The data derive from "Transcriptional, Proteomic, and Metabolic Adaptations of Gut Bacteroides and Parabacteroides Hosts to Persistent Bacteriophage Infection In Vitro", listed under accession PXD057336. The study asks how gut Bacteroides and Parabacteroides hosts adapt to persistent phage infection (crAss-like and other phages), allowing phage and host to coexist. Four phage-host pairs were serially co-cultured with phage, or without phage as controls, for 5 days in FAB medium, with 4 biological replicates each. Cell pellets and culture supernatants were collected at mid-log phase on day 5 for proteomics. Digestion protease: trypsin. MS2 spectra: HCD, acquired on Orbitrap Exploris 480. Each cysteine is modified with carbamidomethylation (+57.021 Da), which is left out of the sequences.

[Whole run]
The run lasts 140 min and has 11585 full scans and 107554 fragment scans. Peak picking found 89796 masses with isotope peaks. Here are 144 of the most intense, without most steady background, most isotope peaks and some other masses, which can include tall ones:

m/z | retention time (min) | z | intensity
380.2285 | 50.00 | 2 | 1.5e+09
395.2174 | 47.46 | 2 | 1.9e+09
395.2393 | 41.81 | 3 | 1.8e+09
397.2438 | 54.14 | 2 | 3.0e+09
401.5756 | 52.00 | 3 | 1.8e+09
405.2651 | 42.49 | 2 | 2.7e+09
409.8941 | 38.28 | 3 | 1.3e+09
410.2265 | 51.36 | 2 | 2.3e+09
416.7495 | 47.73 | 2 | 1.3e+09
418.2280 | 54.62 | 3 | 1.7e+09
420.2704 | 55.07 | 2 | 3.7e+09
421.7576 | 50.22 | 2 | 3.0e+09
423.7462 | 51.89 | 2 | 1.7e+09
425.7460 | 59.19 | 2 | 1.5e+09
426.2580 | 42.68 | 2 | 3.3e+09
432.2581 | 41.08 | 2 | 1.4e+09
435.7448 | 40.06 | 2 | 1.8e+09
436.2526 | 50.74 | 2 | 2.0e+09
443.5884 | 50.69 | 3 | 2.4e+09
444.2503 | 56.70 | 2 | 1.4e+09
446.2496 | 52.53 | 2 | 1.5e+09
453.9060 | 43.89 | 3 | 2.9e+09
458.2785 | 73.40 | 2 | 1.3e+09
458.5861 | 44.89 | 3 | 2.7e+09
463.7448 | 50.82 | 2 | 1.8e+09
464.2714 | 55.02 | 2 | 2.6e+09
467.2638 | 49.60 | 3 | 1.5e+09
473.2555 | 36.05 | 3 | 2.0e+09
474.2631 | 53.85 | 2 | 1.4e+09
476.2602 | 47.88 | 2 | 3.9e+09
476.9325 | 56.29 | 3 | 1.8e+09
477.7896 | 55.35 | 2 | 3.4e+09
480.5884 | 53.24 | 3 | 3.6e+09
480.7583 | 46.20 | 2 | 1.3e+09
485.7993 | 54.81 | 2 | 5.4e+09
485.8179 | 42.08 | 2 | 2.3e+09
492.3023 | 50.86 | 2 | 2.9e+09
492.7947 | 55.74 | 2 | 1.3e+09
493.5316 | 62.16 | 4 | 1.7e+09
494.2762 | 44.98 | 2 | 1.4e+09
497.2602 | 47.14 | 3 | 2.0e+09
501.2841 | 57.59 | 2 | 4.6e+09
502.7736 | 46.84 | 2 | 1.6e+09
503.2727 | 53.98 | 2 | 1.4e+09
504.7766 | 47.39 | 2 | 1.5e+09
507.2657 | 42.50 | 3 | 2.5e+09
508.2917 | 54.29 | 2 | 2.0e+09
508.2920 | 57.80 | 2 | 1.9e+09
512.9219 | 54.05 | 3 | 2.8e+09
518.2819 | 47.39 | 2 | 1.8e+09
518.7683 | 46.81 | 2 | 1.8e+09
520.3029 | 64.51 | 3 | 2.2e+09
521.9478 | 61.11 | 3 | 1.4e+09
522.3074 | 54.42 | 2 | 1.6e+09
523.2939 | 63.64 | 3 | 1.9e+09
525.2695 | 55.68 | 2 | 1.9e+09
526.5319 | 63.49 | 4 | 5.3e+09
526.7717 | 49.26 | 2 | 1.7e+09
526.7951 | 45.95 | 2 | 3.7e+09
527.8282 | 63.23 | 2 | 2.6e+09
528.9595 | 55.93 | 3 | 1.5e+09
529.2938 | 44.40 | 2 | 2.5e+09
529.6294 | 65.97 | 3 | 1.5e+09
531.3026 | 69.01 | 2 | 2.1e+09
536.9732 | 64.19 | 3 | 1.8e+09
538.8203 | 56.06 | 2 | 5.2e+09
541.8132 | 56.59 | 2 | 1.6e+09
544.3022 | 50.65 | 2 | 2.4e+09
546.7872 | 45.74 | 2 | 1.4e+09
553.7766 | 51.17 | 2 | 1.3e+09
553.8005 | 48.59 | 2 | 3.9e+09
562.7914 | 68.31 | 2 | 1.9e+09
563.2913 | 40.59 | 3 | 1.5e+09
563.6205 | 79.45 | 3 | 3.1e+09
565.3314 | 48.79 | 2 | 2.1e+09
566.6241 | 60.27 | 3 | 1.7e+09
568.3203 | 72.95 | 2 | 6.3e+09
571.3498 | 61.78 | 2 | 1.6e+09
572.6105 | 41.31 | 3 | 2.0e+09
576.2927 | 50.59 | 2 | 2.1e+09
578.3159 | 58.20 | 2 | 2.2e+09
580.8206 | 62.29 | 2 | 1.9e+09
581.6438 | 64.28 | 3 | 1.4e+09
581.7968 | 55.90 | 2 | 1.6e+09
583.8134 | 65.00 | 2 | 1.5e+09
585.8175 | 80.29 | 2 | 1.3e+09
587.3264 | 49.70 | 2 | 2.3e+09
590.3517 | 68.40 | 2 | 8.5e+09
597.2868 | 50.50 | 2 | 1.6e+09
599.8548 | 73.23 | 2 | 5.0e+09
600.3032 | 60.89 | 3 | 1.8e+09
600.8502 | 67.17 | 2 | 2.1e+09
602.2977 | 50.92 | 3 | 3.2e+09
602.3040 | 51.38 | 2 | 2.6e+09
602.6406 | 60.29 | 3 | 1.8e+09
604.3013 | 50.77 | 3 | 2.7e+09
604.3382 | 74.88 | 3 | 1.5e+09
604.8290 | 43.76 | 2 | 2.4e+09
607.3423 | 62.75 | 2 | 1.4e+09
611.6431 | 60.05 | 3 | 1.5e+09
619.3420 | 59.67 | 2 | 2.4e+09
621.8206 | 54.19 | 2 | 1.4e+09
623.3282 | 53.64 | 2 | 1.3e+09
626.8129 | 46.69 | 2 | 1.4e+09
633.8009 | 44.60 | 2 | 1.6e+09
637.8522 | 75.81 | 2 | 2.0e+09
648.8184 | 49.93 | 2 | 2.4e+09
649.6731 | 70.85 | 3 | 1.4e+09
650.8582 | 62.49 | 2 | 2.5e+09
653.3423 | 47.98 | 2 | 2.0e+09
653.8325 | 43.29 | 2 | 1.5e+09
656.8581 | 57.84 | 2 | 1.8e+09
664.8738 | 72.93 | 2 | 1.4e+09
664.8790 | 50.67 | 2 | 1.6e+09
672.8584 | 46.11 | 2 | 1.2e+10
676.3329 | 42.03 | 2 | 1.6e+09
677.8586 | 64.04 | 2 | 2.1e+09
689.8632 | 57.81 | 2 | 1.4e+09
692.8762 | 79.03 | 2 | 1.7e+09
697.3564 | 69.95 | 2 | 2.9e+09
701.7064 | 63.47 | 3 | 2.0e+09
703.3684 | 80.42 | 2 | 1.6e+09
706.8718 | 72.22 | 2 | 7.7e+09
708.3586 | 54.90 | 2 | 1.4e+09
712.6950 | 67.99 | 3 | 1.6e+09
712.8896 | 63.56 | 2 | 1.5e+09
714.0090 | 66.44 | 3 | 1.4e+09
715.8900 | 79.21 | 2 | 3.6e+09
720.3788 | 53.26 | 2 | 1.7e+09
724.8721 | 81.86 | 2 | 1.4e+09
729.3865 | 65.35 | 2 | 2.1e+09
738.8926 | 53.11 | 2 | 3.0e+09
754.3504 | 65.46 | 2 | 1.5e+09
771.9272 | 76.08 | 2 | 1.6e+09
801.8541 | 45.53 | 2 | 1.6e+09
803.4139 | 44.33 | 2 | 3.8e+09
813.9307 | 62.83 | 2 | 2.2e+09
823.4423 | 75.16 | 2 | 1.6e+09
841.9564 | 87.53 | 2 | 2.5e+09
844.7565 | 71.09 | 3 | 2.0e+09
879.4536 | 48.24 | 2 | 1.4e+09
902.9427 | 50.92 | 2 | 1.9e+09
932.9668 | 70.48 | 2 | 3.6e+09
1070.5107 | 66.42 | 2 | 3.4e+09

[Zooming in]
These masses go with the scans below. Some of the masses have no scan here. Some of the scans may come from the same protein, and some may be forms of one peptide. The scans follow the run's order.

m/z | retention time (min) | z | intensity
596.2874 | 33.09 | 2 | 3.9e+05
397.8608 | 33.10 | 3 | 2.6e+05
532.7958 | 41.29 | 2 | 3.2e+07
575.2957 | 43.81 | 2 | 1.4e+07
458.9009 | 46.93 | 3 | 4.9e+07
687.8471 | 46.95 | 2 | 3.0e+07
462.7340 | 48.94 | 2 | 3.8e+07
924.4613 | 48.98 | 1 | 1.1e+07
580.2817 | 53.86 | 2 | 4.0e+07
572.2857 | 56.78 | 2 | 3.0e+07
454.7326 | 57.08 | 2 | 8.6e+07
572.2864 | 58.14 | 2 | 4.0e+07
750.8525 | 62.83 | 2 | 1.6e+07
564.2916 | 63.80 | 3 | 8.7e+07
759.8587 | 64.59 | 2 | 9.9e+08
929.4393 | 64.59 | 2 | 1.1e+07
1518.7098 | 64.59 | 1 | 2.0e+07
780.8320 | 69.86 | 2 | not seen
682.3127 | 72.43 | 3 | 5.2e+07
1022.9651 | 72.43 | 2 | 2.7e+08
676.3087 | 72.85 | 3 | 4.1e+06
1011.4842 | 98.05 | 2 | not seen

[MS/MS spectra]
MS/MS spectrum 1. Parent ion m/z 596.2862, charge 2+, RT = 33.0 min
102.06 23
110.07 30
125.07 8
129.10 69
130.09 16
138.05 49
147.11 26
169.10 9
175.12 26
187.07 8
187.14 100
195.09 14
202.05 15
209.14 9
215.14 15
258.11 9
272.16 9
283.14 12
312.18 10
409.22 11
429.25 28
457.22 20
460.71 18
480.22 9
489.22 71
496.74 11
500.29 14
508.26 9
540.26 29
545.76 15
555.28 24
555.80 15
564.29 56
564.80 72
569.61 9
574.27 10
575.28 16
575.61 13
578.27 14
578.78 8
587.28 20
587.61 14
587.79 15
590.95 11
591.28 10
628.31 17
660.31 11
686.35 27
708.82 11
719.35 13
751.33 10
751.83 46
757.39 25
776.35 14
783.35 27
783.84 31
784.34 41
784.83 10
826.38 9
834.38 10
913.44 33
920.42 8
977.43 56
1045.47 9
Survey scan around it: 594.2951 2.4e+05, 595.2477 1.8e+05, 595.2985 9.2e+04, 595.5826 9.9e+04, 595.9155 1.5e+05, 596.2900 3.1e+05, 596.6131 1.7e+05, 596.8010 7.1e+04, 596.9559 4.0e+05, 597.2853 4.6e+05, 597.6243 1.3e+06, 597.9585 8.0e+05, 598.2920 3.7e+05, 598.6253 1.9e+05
First choice: TIGHSM(+15.99)LSSDK (high, 99%)
Annotation:
ion	m/z
y1 +K	147.11
y7	783.35
y8 +H	920.42
y8 2+	460.71
y9 +G	977.43
y9 2+	489.22
y10 2+ +I	545.76
b2 +TI	215.14
b3 +G	272.16
b4 +H	409.22
b10	1045.47
y1-H2O	129.10
y1-NH3	130.09
y7-CH4SO	719.35
y9-CH4SO	913.44
y9-CH4SO 2+	457.22
y9-H2O 2+	480.22
a2	187.14
precursor-CH4SO 2+	564.29
precursor-H2O 2+	587.28
imm. H	110.07

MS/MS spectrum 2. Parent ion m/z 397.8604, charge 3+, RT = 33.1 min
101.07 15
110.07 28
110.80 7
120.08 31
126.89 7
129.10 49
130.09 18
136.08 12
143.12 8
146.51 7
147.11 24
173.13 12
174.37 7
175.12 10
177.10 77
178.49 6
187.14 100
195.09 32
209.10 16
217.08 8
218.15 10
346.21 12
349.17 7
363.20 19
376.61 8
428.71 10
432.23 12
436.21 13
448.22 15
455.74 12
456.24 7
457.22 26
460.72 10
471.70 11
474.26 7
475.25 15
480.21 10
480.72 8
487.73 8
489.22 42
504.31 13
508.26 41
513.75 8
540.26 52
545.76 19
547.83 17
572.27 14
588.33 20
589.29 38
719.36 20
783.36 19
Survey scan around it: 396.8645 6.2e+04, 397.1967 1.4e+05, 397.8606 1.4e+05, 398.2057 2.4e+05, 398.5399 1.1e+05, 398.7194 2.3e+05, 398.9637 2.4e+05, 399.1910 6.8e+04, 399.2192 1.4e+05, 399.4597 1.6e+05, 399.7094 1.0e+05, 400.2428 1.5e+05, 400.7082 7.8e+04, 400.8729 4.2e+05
Same neutral mass as scan 1, at another charge and at about the same time. Recurring here: scan 1's y1, y7, y8 2+, y9 2+ and y10 2+.
First choice: TIGHSM(+15.99)LSSDK (high, 99%)
Annotation:
ion	m/z
y1 +K	147.11
y3 +SD	349.17
y4 +S	436.21
y7 +SM(+15.99)L	783.36
y8 2+ +H	460.72
y9 2+ +G	489.22
y10 2+ +I	545.76
y1-H2O	129.10
y1-NH3	130.09
y7-CH4SO	719.36
y8-CH4SO 2+	428.71
y9-CH4SO 2+	457.22
y9-H2O 2+	480.21
a2	187.14
imm. H	110.07

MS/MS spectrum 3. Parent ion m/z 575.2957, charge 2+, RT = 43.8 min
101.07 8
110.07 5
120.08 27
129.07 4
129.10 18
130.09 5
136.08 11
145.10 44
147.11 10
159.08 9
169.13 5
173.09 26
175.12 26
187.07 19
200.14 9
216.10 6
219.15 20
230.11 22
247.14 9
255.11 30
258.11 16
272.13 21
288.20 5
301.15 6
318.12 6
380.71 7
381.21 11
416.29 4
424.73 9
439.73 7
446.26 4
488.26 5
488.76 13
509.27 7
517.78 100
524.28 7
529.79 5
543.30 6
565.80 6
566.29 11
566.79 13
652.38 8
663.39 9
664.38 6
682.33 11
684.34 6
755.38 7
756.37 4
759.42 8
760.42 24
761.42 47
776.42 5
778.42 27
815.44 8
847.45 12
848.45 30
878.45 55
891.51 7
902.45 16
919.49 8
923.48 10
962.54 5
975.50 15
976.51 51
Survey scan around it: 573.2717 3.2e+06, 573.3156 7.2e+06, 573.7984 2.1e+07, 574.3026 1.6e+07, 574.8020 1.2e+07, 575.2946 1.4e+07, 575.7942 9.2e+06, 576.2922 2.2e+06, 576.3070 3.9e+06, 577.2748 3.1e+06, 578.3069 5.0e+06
First choice: DRPVALYCR (high, 99%)
Annotation:
ion	m/z
y1 +R	175.12
y5	682.33
y7 +PV	878.45
y7 2+	439.73
y8 2+ +R	517.78
b2 +DR	272.13
b6	652.38
b7 +Y	815.44
y2-NH3	318.12
y8-NH3 2+	509.27
b2-NH3	255.11
precursor-H2O 2+	566.29
precursor-NH3 2+	566.79
imm. Y	136.08

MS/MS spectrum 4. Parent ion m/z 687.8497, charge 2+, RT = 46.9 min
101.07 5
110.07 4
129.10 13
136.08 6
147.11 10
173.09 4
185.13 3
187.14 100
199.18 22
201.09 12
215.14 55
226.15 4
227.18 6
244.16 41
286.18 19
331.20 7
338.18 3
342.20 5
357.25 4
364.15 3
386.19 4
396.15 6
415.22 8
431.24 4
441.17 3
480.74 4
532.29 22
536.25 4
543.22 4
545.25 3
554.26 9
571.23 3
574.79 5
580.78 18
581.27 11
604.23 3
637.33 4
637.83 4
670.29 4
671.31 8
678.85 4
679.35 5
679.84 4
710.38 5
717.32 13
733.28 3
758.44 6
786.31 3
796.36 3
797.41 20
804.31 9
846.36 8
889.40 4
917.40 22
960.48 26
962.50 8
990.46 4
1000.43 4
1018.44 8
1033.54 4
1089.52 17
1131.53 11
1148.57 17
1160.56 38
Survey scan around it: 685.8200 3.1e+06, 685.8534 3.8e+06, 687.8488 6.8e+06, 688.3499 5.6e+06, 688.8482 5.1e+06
First choice: TLAEYSESHIPK (high, 99%)
Annotation:
ion	m/z
y1 +K	147.11
y2 +P	244.16
y6	710.38
y7 +S	797.41
y8 +Y	960.48
y8 2+	480.74
y9 +E	1089.52
y10 +A	1160.56
y10 2+	580.78
y11 2+ +L	637.33
b2 +TL	215.14
b3 +A	286.18
b4 +E	415.22
b9	1018.44
b10 +I	1131.53
y1-H2O	129.10
y2-H2O	226.15
y9-H2O 2+	536.25
b9-H2O	1000.43
a2	187.14
precursor-H2O 2+	678.85
internal AE-CO	173.09
internal LA	185.13
internal AE	201.09
internal SHI	338.18
internal AEY	364.15
internal SESH	441.17
imm. H	110.07
imm. Y	136.08
y11 2+ isotope	637.83
precursor-H2O 2+ isotope	679.35

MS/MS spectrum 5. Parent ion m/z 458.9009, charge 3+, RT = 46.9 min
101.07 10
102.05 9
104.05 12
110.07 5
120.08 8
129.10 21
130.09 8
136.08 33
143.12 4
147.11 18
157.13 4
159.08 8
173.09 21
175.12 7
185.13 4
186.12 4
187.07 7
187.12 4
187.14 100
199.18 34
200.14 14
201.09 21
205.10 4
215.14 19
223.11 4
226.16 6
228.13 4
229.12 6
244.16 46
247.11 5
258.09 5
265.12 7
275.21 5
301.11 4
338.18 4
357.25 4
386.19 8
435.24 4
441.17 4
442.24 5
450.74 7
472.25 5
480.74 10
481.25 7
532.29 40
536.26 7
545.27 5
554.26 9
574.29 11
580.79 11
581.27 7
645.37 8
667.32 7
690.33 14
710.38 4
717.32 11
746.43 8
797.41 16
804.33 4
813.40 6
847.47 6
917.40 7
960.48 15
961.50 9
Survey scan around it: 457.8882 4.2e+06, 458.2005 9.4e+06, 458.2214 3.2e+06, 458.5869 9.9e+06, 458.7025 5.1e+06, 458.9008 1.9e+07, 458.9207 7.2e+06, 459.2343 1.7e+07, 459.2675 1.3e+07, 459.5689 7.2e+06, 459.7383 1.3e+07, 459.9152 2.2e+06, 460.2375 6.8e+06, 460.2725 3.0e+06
The same neutral mass as scan 4, in a different charge state and at about the same time. Shared peaks include that scan's b2, y1, y2, y6, y7, y8, y8 2+ and y10 2+.
First choice: TLAEYSESHIPK (high, 99%)
Annotation:
ion	m/z
y1 +K	147.11
y2 +P	244.16
y3 +I	357.25
y6 +ESH	710.38
y7 +S	797.41
y8 +Y	960.48
y8 2+	480.74
y9 2+ +E	545.27
y10 2+ +A	580.79
b2 +TL	215.14
y1-H2O	129.10
y1-NH3	130.09
y2-H2O	226.16
y9-H2O 2+	536.26
a2	187.14
internal LA-CO	157.13
internal AE-CO	173.09
internal LA	185.13
internal AE	201.09
internal SHI	338.18
internal SESH	441.17
imm. E	102.05
imm. H	110.07
imm. Y	136.08
Likely interfering peptide: LIDANTTIPCKK, charge 3, m/z 458.59; its peaks: y2 275.21, y3 435.24, y4 532.29, y5 645.37, y7 847.47

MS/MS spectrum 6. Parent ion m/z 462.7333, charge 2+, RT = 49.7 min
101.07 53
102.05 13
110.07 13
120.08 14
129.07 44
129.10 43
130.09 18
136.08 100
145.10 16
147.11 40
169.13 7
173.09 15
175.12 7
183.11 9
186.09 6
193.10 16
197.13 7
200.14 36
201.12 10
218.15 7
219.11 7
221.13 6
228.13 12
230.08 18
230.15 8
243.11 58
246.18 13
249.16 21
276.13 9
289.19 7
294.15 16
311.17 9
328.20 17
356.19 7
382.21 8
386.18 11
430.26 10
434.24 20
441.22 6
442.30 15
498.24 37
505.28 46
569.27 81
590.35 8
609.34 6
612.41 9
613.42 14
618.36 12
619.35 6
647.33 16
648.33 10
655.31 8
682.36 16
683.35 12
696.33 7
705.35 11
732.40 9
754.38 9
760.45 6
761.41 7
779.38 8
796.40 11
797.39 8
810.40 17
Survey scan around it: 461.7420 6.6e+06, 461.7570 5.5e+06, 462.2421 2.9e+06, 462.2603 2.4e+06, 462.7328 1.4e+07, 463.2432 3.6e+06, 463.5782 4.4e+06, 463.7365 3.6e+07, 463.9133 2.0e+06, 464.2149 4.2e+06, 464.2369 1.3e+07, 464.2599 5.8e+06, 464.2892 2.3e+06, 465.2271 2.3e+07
First choice: GANIAGFM(+15.99)K (high, 99%)
Annotation:
ion	m/z
y1 +K	147.11
y2 +M(+15.99)	294.15
y3 +F	441.22
y4 +G	498.24
y5 +A	569.27
y6 +I	682.36
y7 +N	796.40
b2 +GA	129.07
b3 +N	243.11
b4 +I	356.19
y1-H2O	129.10
y1-NH3	130.09
y2-CH4SO	230.15
y4-CH4SO	434.24
y5-CH4SO	505.28
y6-CH4SO	618.36
y7-CH4SO	732.40
y7-NH3	779.38
a2	101.07
a4	328.20
internal AGF	276.13
imm. F	120.08

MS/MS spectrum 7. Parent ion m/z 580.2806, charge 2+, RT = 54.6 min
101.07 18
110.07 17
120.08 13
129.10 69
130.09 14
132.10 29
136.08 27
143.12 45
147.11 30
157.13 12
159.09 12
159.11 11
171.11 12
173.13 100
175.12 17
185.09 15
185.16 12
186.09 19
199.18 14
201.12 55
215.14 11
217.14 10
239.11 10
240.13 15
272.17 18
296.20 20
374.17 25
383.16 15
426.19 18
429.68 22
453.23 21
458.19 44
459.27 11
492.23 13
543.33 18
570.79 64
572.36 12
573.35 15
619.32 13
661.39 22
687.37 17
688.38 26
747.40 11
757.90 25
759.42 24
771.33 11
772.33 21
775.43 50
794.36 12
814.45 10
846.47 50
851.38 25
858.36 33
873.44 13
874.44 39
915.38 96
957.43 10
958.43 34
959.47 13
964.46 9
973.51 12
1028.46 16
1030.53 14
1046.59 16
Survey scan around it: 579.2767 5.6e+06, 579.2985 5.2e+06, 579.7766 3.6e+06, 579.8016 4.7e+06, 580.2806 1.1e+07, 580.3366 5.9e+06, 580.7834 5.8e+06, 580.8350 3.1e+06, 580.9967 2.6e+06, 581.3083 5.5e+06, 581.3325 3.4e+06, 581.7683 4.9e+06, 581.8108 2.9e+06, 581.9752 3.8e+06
First choice: VAHAM(+15.99)M(+15.99)GQGII (fairly high, 90%)
Annotation:
ion	m/z
y1 +I	132.10
b2 +VA	171.11
b8	858.36
b8 2+	429.68
b9 +G	915.38
b9 2+	458.19
b10 +I	1028.46
b8-CH4SO	794.36
b9-CH4SO	851.38
b10-CH4SO	964.46
a2	143.12
imm. Q	101.07
imm. H	110.07
Likely interfering peptide: LSLANGGTVTVK, charge 2, m/z 580.34; its peaks: y1 147.11, b2 201.12, y7 661.39, y8 775.43, y9 846.47, y11 1046.59

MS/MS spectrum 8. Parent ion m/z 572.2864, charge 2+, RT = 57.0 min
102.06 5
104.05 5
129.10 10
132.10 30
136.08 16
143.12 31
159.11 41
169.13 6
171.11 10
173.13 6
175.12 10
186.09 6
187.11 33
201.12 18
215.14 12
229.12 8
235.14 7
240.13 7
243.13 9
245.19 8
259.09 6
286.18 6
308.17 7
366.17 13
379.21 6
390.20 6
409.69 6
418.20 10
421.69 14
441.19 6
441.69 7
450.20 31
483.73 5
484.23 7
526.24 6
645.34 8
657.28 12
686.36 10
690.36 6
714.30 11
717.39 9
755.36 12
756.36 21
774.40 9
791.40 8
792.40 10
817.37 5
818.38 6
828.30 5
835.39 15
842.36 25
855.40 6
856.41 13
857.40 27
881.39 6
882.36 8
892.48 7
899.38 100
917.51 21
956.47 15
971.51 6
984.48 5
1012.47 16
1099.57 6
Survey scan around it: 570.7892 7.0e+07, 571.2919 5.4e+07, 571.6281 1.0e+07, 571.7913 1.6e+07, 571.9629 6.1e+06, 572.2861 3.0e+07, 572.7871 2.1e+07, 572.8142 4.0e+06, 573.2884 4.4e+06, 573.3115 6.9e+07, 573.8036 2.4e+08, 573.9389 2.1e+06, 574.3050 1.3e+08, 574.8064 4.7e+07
Compared with scan 7, the neutral mass is about 15.99 Da lighter. Shared peaks include scan 7's b2 and y1. Shifted by that mass, divided by the ion's charge: scan 7's b8 to 842.36, b8 2+ to 421.69, b9 to 899.38, b9 2+ to 450.20, b10 to 1012.47.
First choice: VAHAM(+15.99)MGQGII (fairly high, 90%) / VAHAMM(+15.99)GQGII (very low, 5%)
Annotation (best match):
ion	m/z
y1 +I	132.10
y2 +I	245.19
b2 +VA	171.11
b3 +H	308.17
b4 +A	379.21
b5 +M(+15.99)	526.24
b6 +M	657.28
b7 +G	714.30
b8 +Q	842.36
b8 2+	421.69
b9 +G	899.38
b9 2+	450.20
b10 +I	1012.47
b9-CH4SO	835.39
b9-NH3	882.36
b9-H2O 2+	441.19
b9-NH3 2+	441.69
a2	143.12
a10	984.48
internal GQ	186.09
imm. M	104.05

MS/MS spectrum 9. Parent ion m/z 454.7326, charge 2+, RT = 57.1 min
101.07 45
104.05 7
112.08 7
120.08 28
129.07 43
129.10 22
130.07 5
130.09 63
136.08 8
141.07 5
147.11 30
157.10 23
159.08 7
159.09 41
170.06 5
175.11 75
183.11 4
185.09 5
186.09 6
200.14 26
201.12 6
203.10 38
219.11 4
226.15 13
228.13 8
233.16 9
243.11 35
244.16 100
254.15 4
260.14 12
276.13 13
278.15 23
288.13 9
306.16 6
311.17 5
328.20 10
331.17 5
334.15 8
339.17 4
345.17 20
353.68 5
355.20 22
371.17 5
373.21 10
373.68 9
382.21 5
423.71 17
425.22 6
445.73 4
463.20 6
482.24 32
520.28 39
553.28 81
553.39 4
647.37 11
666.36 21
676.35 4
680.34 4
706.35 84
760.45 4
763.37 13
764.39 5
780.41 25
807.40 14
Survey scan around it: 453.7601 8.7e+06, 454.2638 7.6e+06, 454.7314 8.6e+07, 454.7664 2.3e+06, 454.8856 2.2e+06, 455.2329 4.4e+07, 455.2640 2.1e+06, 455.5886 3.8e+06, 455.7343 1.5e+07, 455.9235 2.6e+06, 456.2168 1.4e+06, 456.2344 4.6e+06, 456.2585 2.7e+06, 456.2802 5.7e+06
Compared with scan 6, the neutral mass is about 16.00 Da lighter. The peaks in common include that scan's b2, b3 and y1. Shifted by that mass: that scan's y2 to 278.15, y3 to 425.22, y4 to 482.24, y5 to 553.28, y6 to 666.36.
First choice: GANIAGFMK (fairly high, 90%)
Annotation:
ion	m/z
y1 +K	147.11
y2 +M	278.15
y3 +F	425.22
y4 +G	482.24
y5 +A	553.28
y6 +I	666.36
y7 +N	780.41
b2 +GA	129.07
b3 +N	243.11
y1-H2O	129.10
y1-NH3	130.09
y7-NH3	763.37
b4-NH3	339.17
a2	101.07
precursor-H2O 2+	445.73
internal AGF	276.13
imm. M	104.05
imm. F	120.08
Likely interfering peptide: TTWFEPK, charge 2, m/z 454.73; its peaks: b2 203.10, y2 244.16, y3 373.21, y4 520.28, y5 706.35, y6 807.40

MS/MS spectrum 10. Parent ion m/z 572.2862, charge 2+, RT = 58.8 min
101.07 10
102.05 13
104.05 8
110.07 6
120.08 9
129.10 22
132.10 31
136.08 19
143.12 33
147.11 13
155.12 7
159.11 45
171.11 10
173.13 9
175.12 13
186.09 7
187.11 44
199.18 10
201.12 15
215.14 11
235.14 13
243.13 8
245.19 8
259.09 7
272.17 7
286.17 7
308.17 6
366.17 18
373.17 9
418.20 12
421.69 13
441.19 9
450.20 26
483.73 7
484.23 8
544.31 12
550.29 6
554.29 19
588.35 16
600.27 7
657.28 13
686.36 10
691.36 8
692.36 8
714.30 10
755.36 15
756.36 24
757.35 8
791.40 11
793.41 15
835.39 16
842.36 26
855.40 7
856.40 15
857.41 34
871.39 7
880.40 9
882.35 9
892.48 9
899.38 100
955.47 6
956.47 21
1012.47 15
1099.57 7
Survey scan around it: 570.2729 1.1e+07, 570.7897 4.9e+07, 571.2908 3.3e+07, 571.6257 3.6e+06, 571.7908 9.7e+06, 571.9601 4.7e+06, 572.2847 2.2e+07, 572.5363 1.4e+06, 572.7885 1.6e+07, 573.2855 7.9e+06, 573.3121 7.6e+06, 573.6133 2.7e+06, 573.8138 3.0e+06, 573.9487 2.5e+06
Same precursor as scan 8, but 2 min later. The peaks in common include that scan's b7, b8, b8 2+, b9, b9 2+, b10, y1 and y2.
First choice: VAHAM(+15.99)MGQGII (low, 55%) / VAHAMM(+15.99)GQGII (low, 40%)
Annotation (best match):
ion	m/z
y1 +I	132.10
y2 +I	245.19
b2 +VA	171.11
b3 +H	308.17
b6 +AM(+15.99)M	657.28
b7 +G	714.30
b8 +Q	842.36
b8 2+	421.69
b9 +G	899.38
b9 2+	450.20
b10 +I	1012.47
b9-CH4SO	835.39
b9-NH3	882.35
b9-H2O 2+	441.19
a2	143.12
a9	871.39
imm. Q	101.07
imm. M	104.05
imm. H	110.07

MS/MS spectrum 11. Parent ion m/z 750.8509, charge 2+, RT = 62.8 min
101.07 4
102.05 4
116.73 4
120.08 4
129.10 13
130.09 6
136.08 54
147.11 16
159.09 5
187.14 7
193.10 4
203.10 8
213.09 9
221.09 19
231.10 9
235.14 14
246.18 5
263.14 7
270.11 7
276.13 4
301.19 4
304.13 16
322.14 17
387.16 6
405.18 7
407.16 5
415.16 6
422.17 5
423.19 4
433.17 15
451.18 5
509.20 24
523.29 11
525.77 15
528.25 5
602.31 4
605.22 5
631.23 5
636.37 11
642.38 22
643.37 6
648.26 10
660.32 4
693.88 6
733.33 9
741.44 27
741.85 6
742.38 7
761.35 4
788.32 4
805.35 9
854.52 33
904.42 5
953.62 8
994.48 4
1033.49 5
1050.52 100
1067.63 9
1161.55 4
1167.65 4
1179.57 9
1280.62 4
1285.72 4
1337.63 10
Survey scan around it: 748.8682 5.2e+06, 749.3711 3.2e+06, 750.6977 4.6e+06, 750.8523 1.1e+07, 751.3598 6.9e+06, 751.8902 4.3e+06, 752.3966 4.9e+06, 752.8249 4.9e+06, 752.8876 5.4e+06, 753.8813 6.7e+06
First choice: YGTEPD(-18.01)GYINYVK (fairly high, 85%)
Annotation:
ion	m/z
y1 +K	147.11
y2 +V	246.18
y4 +NY	523.29
y5 +I	636.37
y9	1050.52
y9 2+	525.77
y10 +E	1179.57
y11 +T	1280.62
y12 +G	1337.63
b2 +YG	221.09
b3 +T	322.14
b4 +E	451.18
y1-H2O	129.10
y1-NH3	130.09
y9-NH3	1033.49
y10-H2O	1161.55
y12-H2O 2+	660.32
b3-H2O	304.13
b4-H2O	433.17
a2	193.10
a4	423.19
precursor-H2O 2+	741.85
internal TE-CO	203.10
internal TE-H2O	213.09
internal TE	231.10
internal YV-CO	235.14
internal YV	263.14
internal PD(-18.01)GY	415.16
internal PD(-18.01)GYI	528.25
imm. E	102.05
imm. Y	136.08

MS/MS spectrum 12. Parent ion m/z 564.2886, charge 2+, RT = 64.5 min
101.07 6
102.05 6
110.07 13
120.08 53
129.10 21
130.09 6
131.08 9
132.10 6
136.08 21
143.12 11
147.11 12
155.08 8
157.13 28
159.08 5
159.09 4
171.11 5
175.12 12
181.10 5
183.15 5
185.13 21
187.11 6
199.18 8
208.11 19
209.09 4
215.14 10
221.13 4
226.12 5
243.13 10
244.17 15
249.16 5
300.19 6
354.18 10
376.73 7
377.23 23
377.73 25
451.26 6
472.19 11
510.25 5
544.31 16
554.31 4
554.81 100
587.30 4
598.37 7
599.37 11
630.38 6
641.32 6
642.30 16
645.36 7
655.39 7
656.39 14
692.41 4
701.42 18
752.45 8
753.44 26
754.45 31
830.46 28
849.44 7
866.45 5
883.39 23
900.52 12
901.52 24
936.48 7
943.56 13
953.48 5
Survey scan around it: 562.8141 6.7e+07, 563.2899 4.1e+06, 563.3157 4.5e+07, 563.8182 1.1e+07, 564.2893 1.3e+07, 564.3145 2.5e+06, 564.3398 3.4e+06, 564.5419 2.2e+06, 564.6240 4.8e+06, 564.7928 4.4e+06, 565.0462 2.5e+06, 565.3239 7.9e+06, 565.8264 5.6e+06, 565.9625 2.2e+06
Against scan 8, the neutral mass is about 16.00 Da lighter. Recurring here: scan 8's b2 and y1. Moved by the same mass: scan 8's b5 to 510.25, b9 to 883.39.
First choice: VAHAMMGQGII (fairly high, 90%)
Annotation:
ion	m/z
y1 +I	132.10
b2 +VA	171.11
b5 +HAM	510.25
b9	883.39
a2	143.12
imm. Q	101.07
imm. H	110.07
Likely interfering peptide: HGYNIGLSGFTPAGTAK, charge 3, m/z 564.29; its peaks: y1 147.11, b4 472.19, y6 544.31, b6 642.30, y7 645.36, y9 849.44, y10 936.48

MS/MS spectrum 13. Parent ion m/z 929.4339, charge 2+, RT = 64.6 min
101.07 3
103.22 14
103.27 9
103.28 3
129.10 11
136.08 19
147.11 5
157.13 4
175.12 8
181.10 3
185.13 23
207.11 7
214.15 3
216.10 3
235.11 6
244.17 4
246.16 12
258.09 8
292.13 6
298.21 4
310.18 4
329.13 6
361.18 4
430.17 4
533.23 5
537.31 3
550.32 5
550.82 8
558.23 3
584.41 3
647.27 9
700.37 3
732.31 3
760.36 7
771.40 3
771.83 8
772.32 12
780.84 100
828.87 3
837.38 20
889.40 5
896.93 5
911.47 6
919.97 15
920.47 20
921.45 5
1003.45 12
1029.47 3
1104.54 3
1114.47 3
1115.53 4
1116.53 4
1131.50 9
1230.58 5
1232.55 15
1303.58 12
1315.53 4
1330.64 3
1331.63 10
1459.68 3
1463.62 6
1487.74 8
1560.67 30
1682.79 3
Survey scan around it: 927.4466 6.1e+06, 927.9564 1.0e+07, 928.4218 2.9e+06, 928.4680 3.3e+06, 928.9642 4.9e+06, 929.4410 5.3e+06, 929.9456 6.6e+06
First choice: IALPCATQNELNGDDAR (high, 99%)
Annotation:
ion	m/z
y1 +R	175.12
y2 +A	246.16
y3 +D	361.18
y5 +GD	533.23
y6 +N	647.27
y7 +L	760.36
y8 +E	889.40
y9 +N	1003.45
y10 +Q	1131.50
y11 +T	1232.55
y12 +A	1303.58
y13 +C	1463.62
y13 2+	732.31
y14 +P	1560.67
y14 2+	780.84
y15 2+ +L	837.38
b2 +IA	185.13
b3 +L	298.21
y10-NH3	1114.47
y14-H2O 2+	771.83
y14-NH3 2+	772.32
y15-NH3 2+	828.87
a2	157.13
internal PC	258.09
internal PCA	329.13
internal PCAT	430.17
internal PCATQ	558.23
imm. Q	101.07

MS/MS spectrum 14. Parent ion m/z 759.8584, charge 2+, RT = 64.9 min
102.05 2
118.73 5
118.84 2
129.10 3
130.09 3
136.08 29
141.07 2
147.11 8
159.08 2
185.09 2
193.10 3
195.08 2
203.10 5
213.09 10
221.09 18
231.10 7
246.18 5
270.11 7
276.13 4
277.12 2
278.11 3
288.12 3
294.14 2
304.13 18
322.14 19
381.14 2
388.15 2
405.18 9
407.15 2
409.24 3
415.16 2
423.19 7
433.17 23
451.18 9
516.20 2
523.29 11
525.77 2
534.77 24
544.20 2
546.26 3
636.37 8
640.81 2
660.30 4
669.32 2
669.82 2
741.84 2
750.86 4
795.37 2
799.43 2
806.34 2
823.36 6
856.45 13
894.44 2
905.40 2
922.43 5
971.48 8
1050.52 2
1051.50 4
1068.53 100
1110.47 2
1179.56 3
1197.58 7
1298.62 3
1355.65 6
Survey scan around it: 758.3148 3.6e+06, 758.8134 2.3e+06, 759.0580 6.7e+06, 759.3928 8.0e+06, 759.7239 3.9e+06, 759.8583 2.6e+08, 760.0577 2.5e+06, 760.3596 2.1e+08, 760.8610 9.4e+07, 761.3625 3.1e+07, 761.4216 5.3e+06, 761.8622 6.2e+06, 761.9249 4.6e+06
Compared with scan 11, the neutral mass is about 18.01 Da heavier. Shared peaks include that scan's b2, b3, b4, y1, y2, y4 and y5. Moved by the same mass, divided by the ion's charge: scan 11's y9 to 1068.53, y9 2+ to 534.77, y10 to 1197.58, y11 to 1298.62, y12 to 1355.65.
First choice: YGTEPDGYINYVK (high, 99%)
Annotation:
ion	m/z
y1 +K	147.11
y2 +V	246.18
y3 +Y	409.24
y4 +N	523.29
y5 +I	636.37
y6 +Y	799.43
y7 +G	856.45
y8 +D	971.48
y9 +P	1068.53
y9 2+	534.77
y10 +E	1197.58
y11 +T	1298.62
y12 +G	1355.65
b2 +YG	221.09
b3 +T	322.14
b4 +E	451.18
b10	1110.47
y1-H2O	129.10
y1-NH3	130.09
y9-H2O	1050.52
y9-NH3	1051.50
y9-H2O 2+	525.77
y10-H2O	1179.56
y11-H2O 2+	640.81
y12-H2O 2+	669.32
b3-H2O	304.13
b4-H2O	433.17
a2	193.10
a3	294.14
a4	423.19
precursor-H2O 2+	750.86
internal GT-H2O	141.07
internal GT	159.08
internal PD-CO	185.09
internal TE-CO	203.10
internal PD	213.09
internal TE	231.10
internal PDG	270.11
internal NY	278.11
internal GTE	288.12
internal PDGYI	546.26
internal PDGYIN	660.30
imm. E	102.05
imm. Y	136.08
y12-H2O 2+ isotope	669.82

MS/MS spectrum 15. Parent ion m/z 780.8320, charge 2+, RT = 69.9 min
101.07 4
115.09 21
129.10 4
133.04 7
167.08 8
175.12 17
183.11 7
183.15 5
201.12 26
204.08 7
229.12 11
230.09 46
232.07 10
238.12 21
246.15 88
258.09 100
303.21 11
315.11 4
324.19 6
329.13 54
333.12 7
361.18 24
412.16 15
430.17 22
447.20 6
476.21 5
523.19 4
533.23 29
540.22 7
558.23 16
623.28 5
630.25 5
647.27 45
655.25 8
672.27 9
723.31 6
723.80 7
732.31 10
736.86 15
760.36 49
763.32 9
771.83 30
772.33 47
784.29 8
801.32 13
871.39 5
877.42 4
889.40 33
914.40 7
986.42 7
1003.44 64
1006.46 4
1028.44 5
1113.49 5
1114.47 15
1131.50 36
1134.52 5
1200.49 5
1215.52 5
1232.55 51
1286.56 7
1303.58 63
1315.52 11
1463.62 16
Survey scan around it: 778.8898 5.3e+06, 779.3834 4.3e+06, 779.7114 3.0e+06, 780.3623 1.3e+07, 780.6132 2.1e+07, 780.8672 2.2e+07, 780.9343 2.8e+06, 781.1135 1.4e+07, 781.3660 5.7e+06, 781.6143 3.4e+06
Against scan 13, this peptide measures about 297.20 Da lighter. Recurring here: that scan's y7, y8, y9, y10, y11, y12, y13 and y13 2+.
First choice: PCATQNELNGDDAR (fairly high, 90%)
Annotation:
ion	m/z
y1 +R	175.12
y2 +A	246.15
y3 +D	361.18
y4 +D	476.21
y5 +G	533.23
y6 +N	647.27
y7 +L	760.36
y8 +E	889.40
y9 +N	1003.44
y10 +Q	1131.50
y11 +T	1232.55
y12 +A	1303.58
y13 +C	1463.62
y13 2+	732.31
b2 +PC	258.09
b3 +A	329.13
b4 +T	430.17
b5 +Q	558.23
b6 +N	672.27
b7 +E	801.32
b8 +L	914.40
b9 +N	1028.44
b11 +GD	1200.49
b12 +D	1315.52
y6-NH3	630.25
y8-H2O	871.39
y9-NH3	986.42
y10-H2O	1113.49
y10-NH3	1114.47
y11-NH3	1215.52
y12-NH3	1286.56
y13-H2O 2+	723.31
y13-NH3 2+	723.80
b4-H2O	412.16
b5-H2O	540.22
b6-NH3	655.25
b7-NH3	784.29
a2	230.09
precursor-H2O 2+	771.83
precursor-NH3 2+	772.33
internal CA-CO	204.08
internal CA	232.07
internal CAT-H2O	315.11
internal CAT	333.12
imm. Q	101.07
imm. C(cam)	133.04

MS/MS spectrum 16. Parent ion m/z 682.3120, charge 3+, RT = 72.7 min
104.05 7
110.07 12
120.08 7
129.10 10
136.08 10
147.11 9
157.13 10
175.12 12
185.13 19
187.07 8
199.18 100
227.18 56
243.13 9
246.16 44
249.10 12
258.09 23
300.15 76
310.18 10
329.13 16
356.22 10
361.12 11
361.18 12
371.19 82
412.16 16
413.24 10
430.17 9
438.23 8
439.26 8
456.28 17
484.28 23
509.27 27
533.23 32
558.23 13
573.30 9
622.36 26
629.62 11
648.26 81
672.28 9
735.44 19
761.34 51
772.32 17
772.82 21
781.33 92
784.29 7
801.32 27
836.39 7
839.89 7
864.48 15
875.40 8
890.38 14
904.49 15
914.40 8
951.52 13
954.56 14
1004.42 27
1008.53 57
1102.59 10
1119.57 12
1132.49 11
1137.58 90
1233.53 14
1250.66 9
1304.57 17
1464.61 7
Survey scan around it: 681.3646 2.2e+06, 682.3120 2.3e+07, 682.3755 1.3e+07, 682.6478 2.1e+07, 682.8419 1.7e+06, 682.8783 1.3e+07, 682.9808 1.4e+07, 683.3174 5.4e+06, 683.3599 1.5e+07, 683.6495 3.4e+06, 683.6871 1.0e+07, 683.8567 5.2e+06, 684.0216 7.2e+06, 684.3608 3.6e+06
Against scan 13, the neutral mass is about 187.06 Da heavier. The peaks in common include scan 13's y1, y2, y3 and y5.
First choice: ADIALPCATQNELN(+0.98)GDDAR (high, 99%)
Annotation:
ion	m/z
y1 +R	175.12
y2 +A	246.16
y3 +D	361.18
y5 +GD	533.23
y6 +N(+0.98)	648.26
y7 +L	761.34
y8 +E	890.38
y9 +N	1004.42
y10 +Q	1132.49
y11 +T	1233.53
y12 +A	1304.57
y13 +C	1464.61
y14 2+ +P	781.33
b2 +AD	187.07
b3 +I	300.15
b4 +A	371.19
b5 +L	484.28
y10-NH3 2+	558.23
y14-H2O 2+	772.32
y14-NH3 2+	772.82
a5	456.28
internal IA-CO	157.13
internal IA	185.13
internal EL	243.13
internal PC	258.09
internal PCA	329.13
internal DIAL	413.24
internal PCAT	430.17
internal PCATQN	672.28

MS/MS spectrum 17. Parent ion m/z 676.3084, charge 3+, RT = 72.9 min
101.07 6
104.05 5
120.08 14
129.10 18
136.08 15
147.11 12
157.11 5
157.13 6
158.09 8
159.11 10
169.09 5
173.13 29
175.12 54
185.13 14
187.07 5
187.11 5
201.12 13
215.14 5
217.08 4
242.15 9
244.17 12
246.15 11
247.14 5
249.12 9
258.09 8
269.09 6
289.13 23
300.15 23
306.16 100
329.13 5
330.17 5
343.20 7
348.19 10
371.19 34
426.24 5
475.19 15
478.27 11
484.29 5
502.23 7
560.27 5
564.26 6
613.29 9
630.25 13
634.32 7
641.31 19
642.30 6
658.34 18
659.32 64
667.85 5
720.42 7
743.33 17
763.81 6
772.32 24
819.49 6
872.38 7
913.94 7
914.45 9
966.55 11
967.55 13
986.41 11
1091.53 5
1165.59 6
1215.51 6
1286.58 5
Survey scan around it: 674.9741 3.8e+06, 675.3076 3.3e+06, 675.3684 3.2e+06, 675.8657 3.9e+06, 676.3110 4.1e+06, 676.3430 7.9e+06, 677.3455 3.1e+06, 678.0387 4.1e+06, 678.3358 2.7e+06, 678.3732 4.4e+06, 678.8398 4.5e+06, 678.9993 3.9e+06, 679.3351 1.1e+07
Relative to scan 16, the neutral mass is about 18.01 Da lighter. The peaks in common include scan 16's b2, b3, b4, y1 and y2. Moved by the same mass: that scan's y6 to 630.25, y7 to 743.33, y8 to 872.38, y9 to 986.41, y11 to 1215.51.
First choice: ADIALPCATQNELN(-17.03)GDDAR (medium, 70%)
Annotation:
ion	m/z
y1 +R	175.12
y2 +A	246.15
y6	630.25
y7 +L	743.33
y8 +E	872.38
y9 +N	986.41
y11 +TQ	1215.51
y12 +A	1286.58
y14 2+ +PC	772.32
b2 +AD	187.07
b3 +I	300.15
b4 +A	371.19
y1-H2O	157.11
y1-NH3	158.09
y14-NH3 2+	763.81
a4	343.20
internal PCA	329.13
imm. Q	101.07

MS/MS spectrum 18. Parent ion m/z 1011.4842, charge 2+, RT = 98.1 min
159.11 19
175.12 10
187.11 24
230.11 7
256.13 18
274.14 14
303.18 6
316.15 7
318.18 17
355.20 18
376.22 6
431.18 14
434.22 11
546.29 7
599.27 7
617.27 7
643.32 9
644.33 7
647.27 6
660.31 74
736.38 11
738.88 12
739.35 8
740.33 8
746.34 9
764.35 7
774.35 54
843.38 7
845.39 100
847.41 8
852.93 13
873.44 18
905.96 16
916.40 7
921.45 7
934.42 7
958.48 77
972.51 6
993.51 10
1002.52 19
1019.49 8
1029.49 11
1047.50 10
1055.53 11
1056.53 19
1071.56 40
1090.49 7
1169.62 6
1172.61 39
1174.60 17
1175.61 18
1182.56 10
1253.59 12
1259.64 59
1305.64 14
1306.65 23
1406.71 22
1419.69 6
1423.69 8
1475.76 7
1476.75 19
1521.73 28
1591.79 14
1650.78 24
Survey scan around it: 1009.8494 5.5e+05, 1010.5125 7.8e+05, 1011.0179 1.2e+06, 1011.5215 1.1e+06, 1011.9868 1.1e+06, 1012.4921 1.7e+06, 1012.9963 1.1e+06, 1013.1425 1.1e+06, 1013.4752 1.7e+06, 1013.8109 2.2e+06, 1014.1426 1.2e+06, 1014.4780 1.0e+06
First choice: none found

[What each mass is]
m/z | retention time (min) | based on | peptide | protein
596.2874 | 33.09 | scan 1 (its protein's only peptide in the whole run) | TIGHSM(+15.99)LSSDK | NADH-quinone oxidoreductase subunit J (A0A412XYW8) (rests on one peptide)
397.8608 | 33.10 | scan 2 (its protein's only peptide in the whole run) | TIGHSM(+15.99)LSSDK | NADH-quinone oxidoreductase subunit J (A0A412XYW8) (rests on one peptide)
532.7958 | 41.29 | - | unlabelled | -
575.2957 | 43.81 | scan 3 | DRPVALYCR | Rhodanese-like domain-containing protein (A0A414LDH7)
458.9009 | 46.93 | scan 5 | TLAEYSESHIPK | Rhodanese-like domain-containing protein (A0A414LDH7)
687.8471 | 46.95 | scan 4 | TLAEYSESHIPK | Rhodanese-like domain-containing protein (A0A414LDH7)
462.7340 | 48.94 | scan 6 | GANIAGFM(+15.99)K | Glutamate dehydrogenase (A0A3E4KQC1)
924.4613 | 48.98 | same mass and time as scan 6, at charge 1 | GANIAGFM(+15.99)K | Glutamate dehydrogenase (A0A3E4KQC1)
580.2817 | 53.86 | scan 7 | VAHAM(+15.99)M(+15.99)GQGII | Glutamate dehydrogenase (A0A3E4KQC1)
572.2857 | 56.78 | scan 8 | VAHAM(+15.99)MGQGII (site uncertain) | Glutamate dehydrogenase (A0A3E4KQC1)
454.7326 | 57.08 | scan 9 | GANIAGFMK | Glutamate dehydrogenase (A0A3E4KQC1)
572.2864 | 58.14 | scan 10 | VAHAM(+15.99)MGQGII (site uncertain) | Glutamate dehydrogenase (A0A3E4KQC1)
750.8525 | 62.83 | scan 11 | YGTEPD(-18.01)GYINYVK | Glutamate dehydrogenase (A0A3E4KQC1)
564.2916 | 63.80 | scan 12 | VAHAMMGQGII | Glutamate dehydrogenase (A0A3E4KQC1)
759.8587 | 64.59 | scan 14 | YGTEPDGYINYVK | Glutamate dehydrogenase (A0A3E4KQC1)
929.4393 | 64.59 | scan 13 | IALPCATQNELNGDDAR | Glutamate dehydrogenase (A0A3E4KQC1)
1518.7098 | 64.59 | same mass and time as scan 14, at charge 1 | YGTEPDGYINYVK | Glutamate dehydrogenase (A0A3E4KQC1)
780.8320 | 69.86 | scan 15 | PCATQNELNGDDAR | Glutamate dehydrogenase (A0A3E4KQC1)
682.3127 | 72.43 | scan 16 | ADIALPCATQNELN(+0.98)GDDAR | Glutamate dehydrogenase (A0A3E4KQC1)
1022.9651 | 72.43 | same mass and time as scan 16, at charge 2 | ADIALPCATQNELN(+0.98)GDDAR | Glutamate dehydrogenase (A0A3E4KQC1)
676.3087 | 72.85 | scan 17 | ADIALPCATQNELN(-17.03)GDDAR (uncertain) | Glutamate dehydrogenase (A0A3E4KQC1), if the peptide is right
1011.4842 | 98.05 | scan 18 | unlabelled | -

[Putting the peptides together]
- Scans 3, 4 and 5: 2 peptides of Rhodanese-like domain-containing protein (DW712_09520, A0A414LDH7, Bacteroides intestinalis). These scans cover residues 50-61 and 83-91 of its 129 residues.
- Scans 6, 7, 8, 9, 10, 11, 12, 13, 14, 15 and 16: 6 peptides of Glutamate dehydrogenase (DWX27_17515, A0A3E4KQC1, Bacteroides intestinalis). These scans cover residues 312-330 and 413-445 of its 445 residues. Scan 17 may belong here too.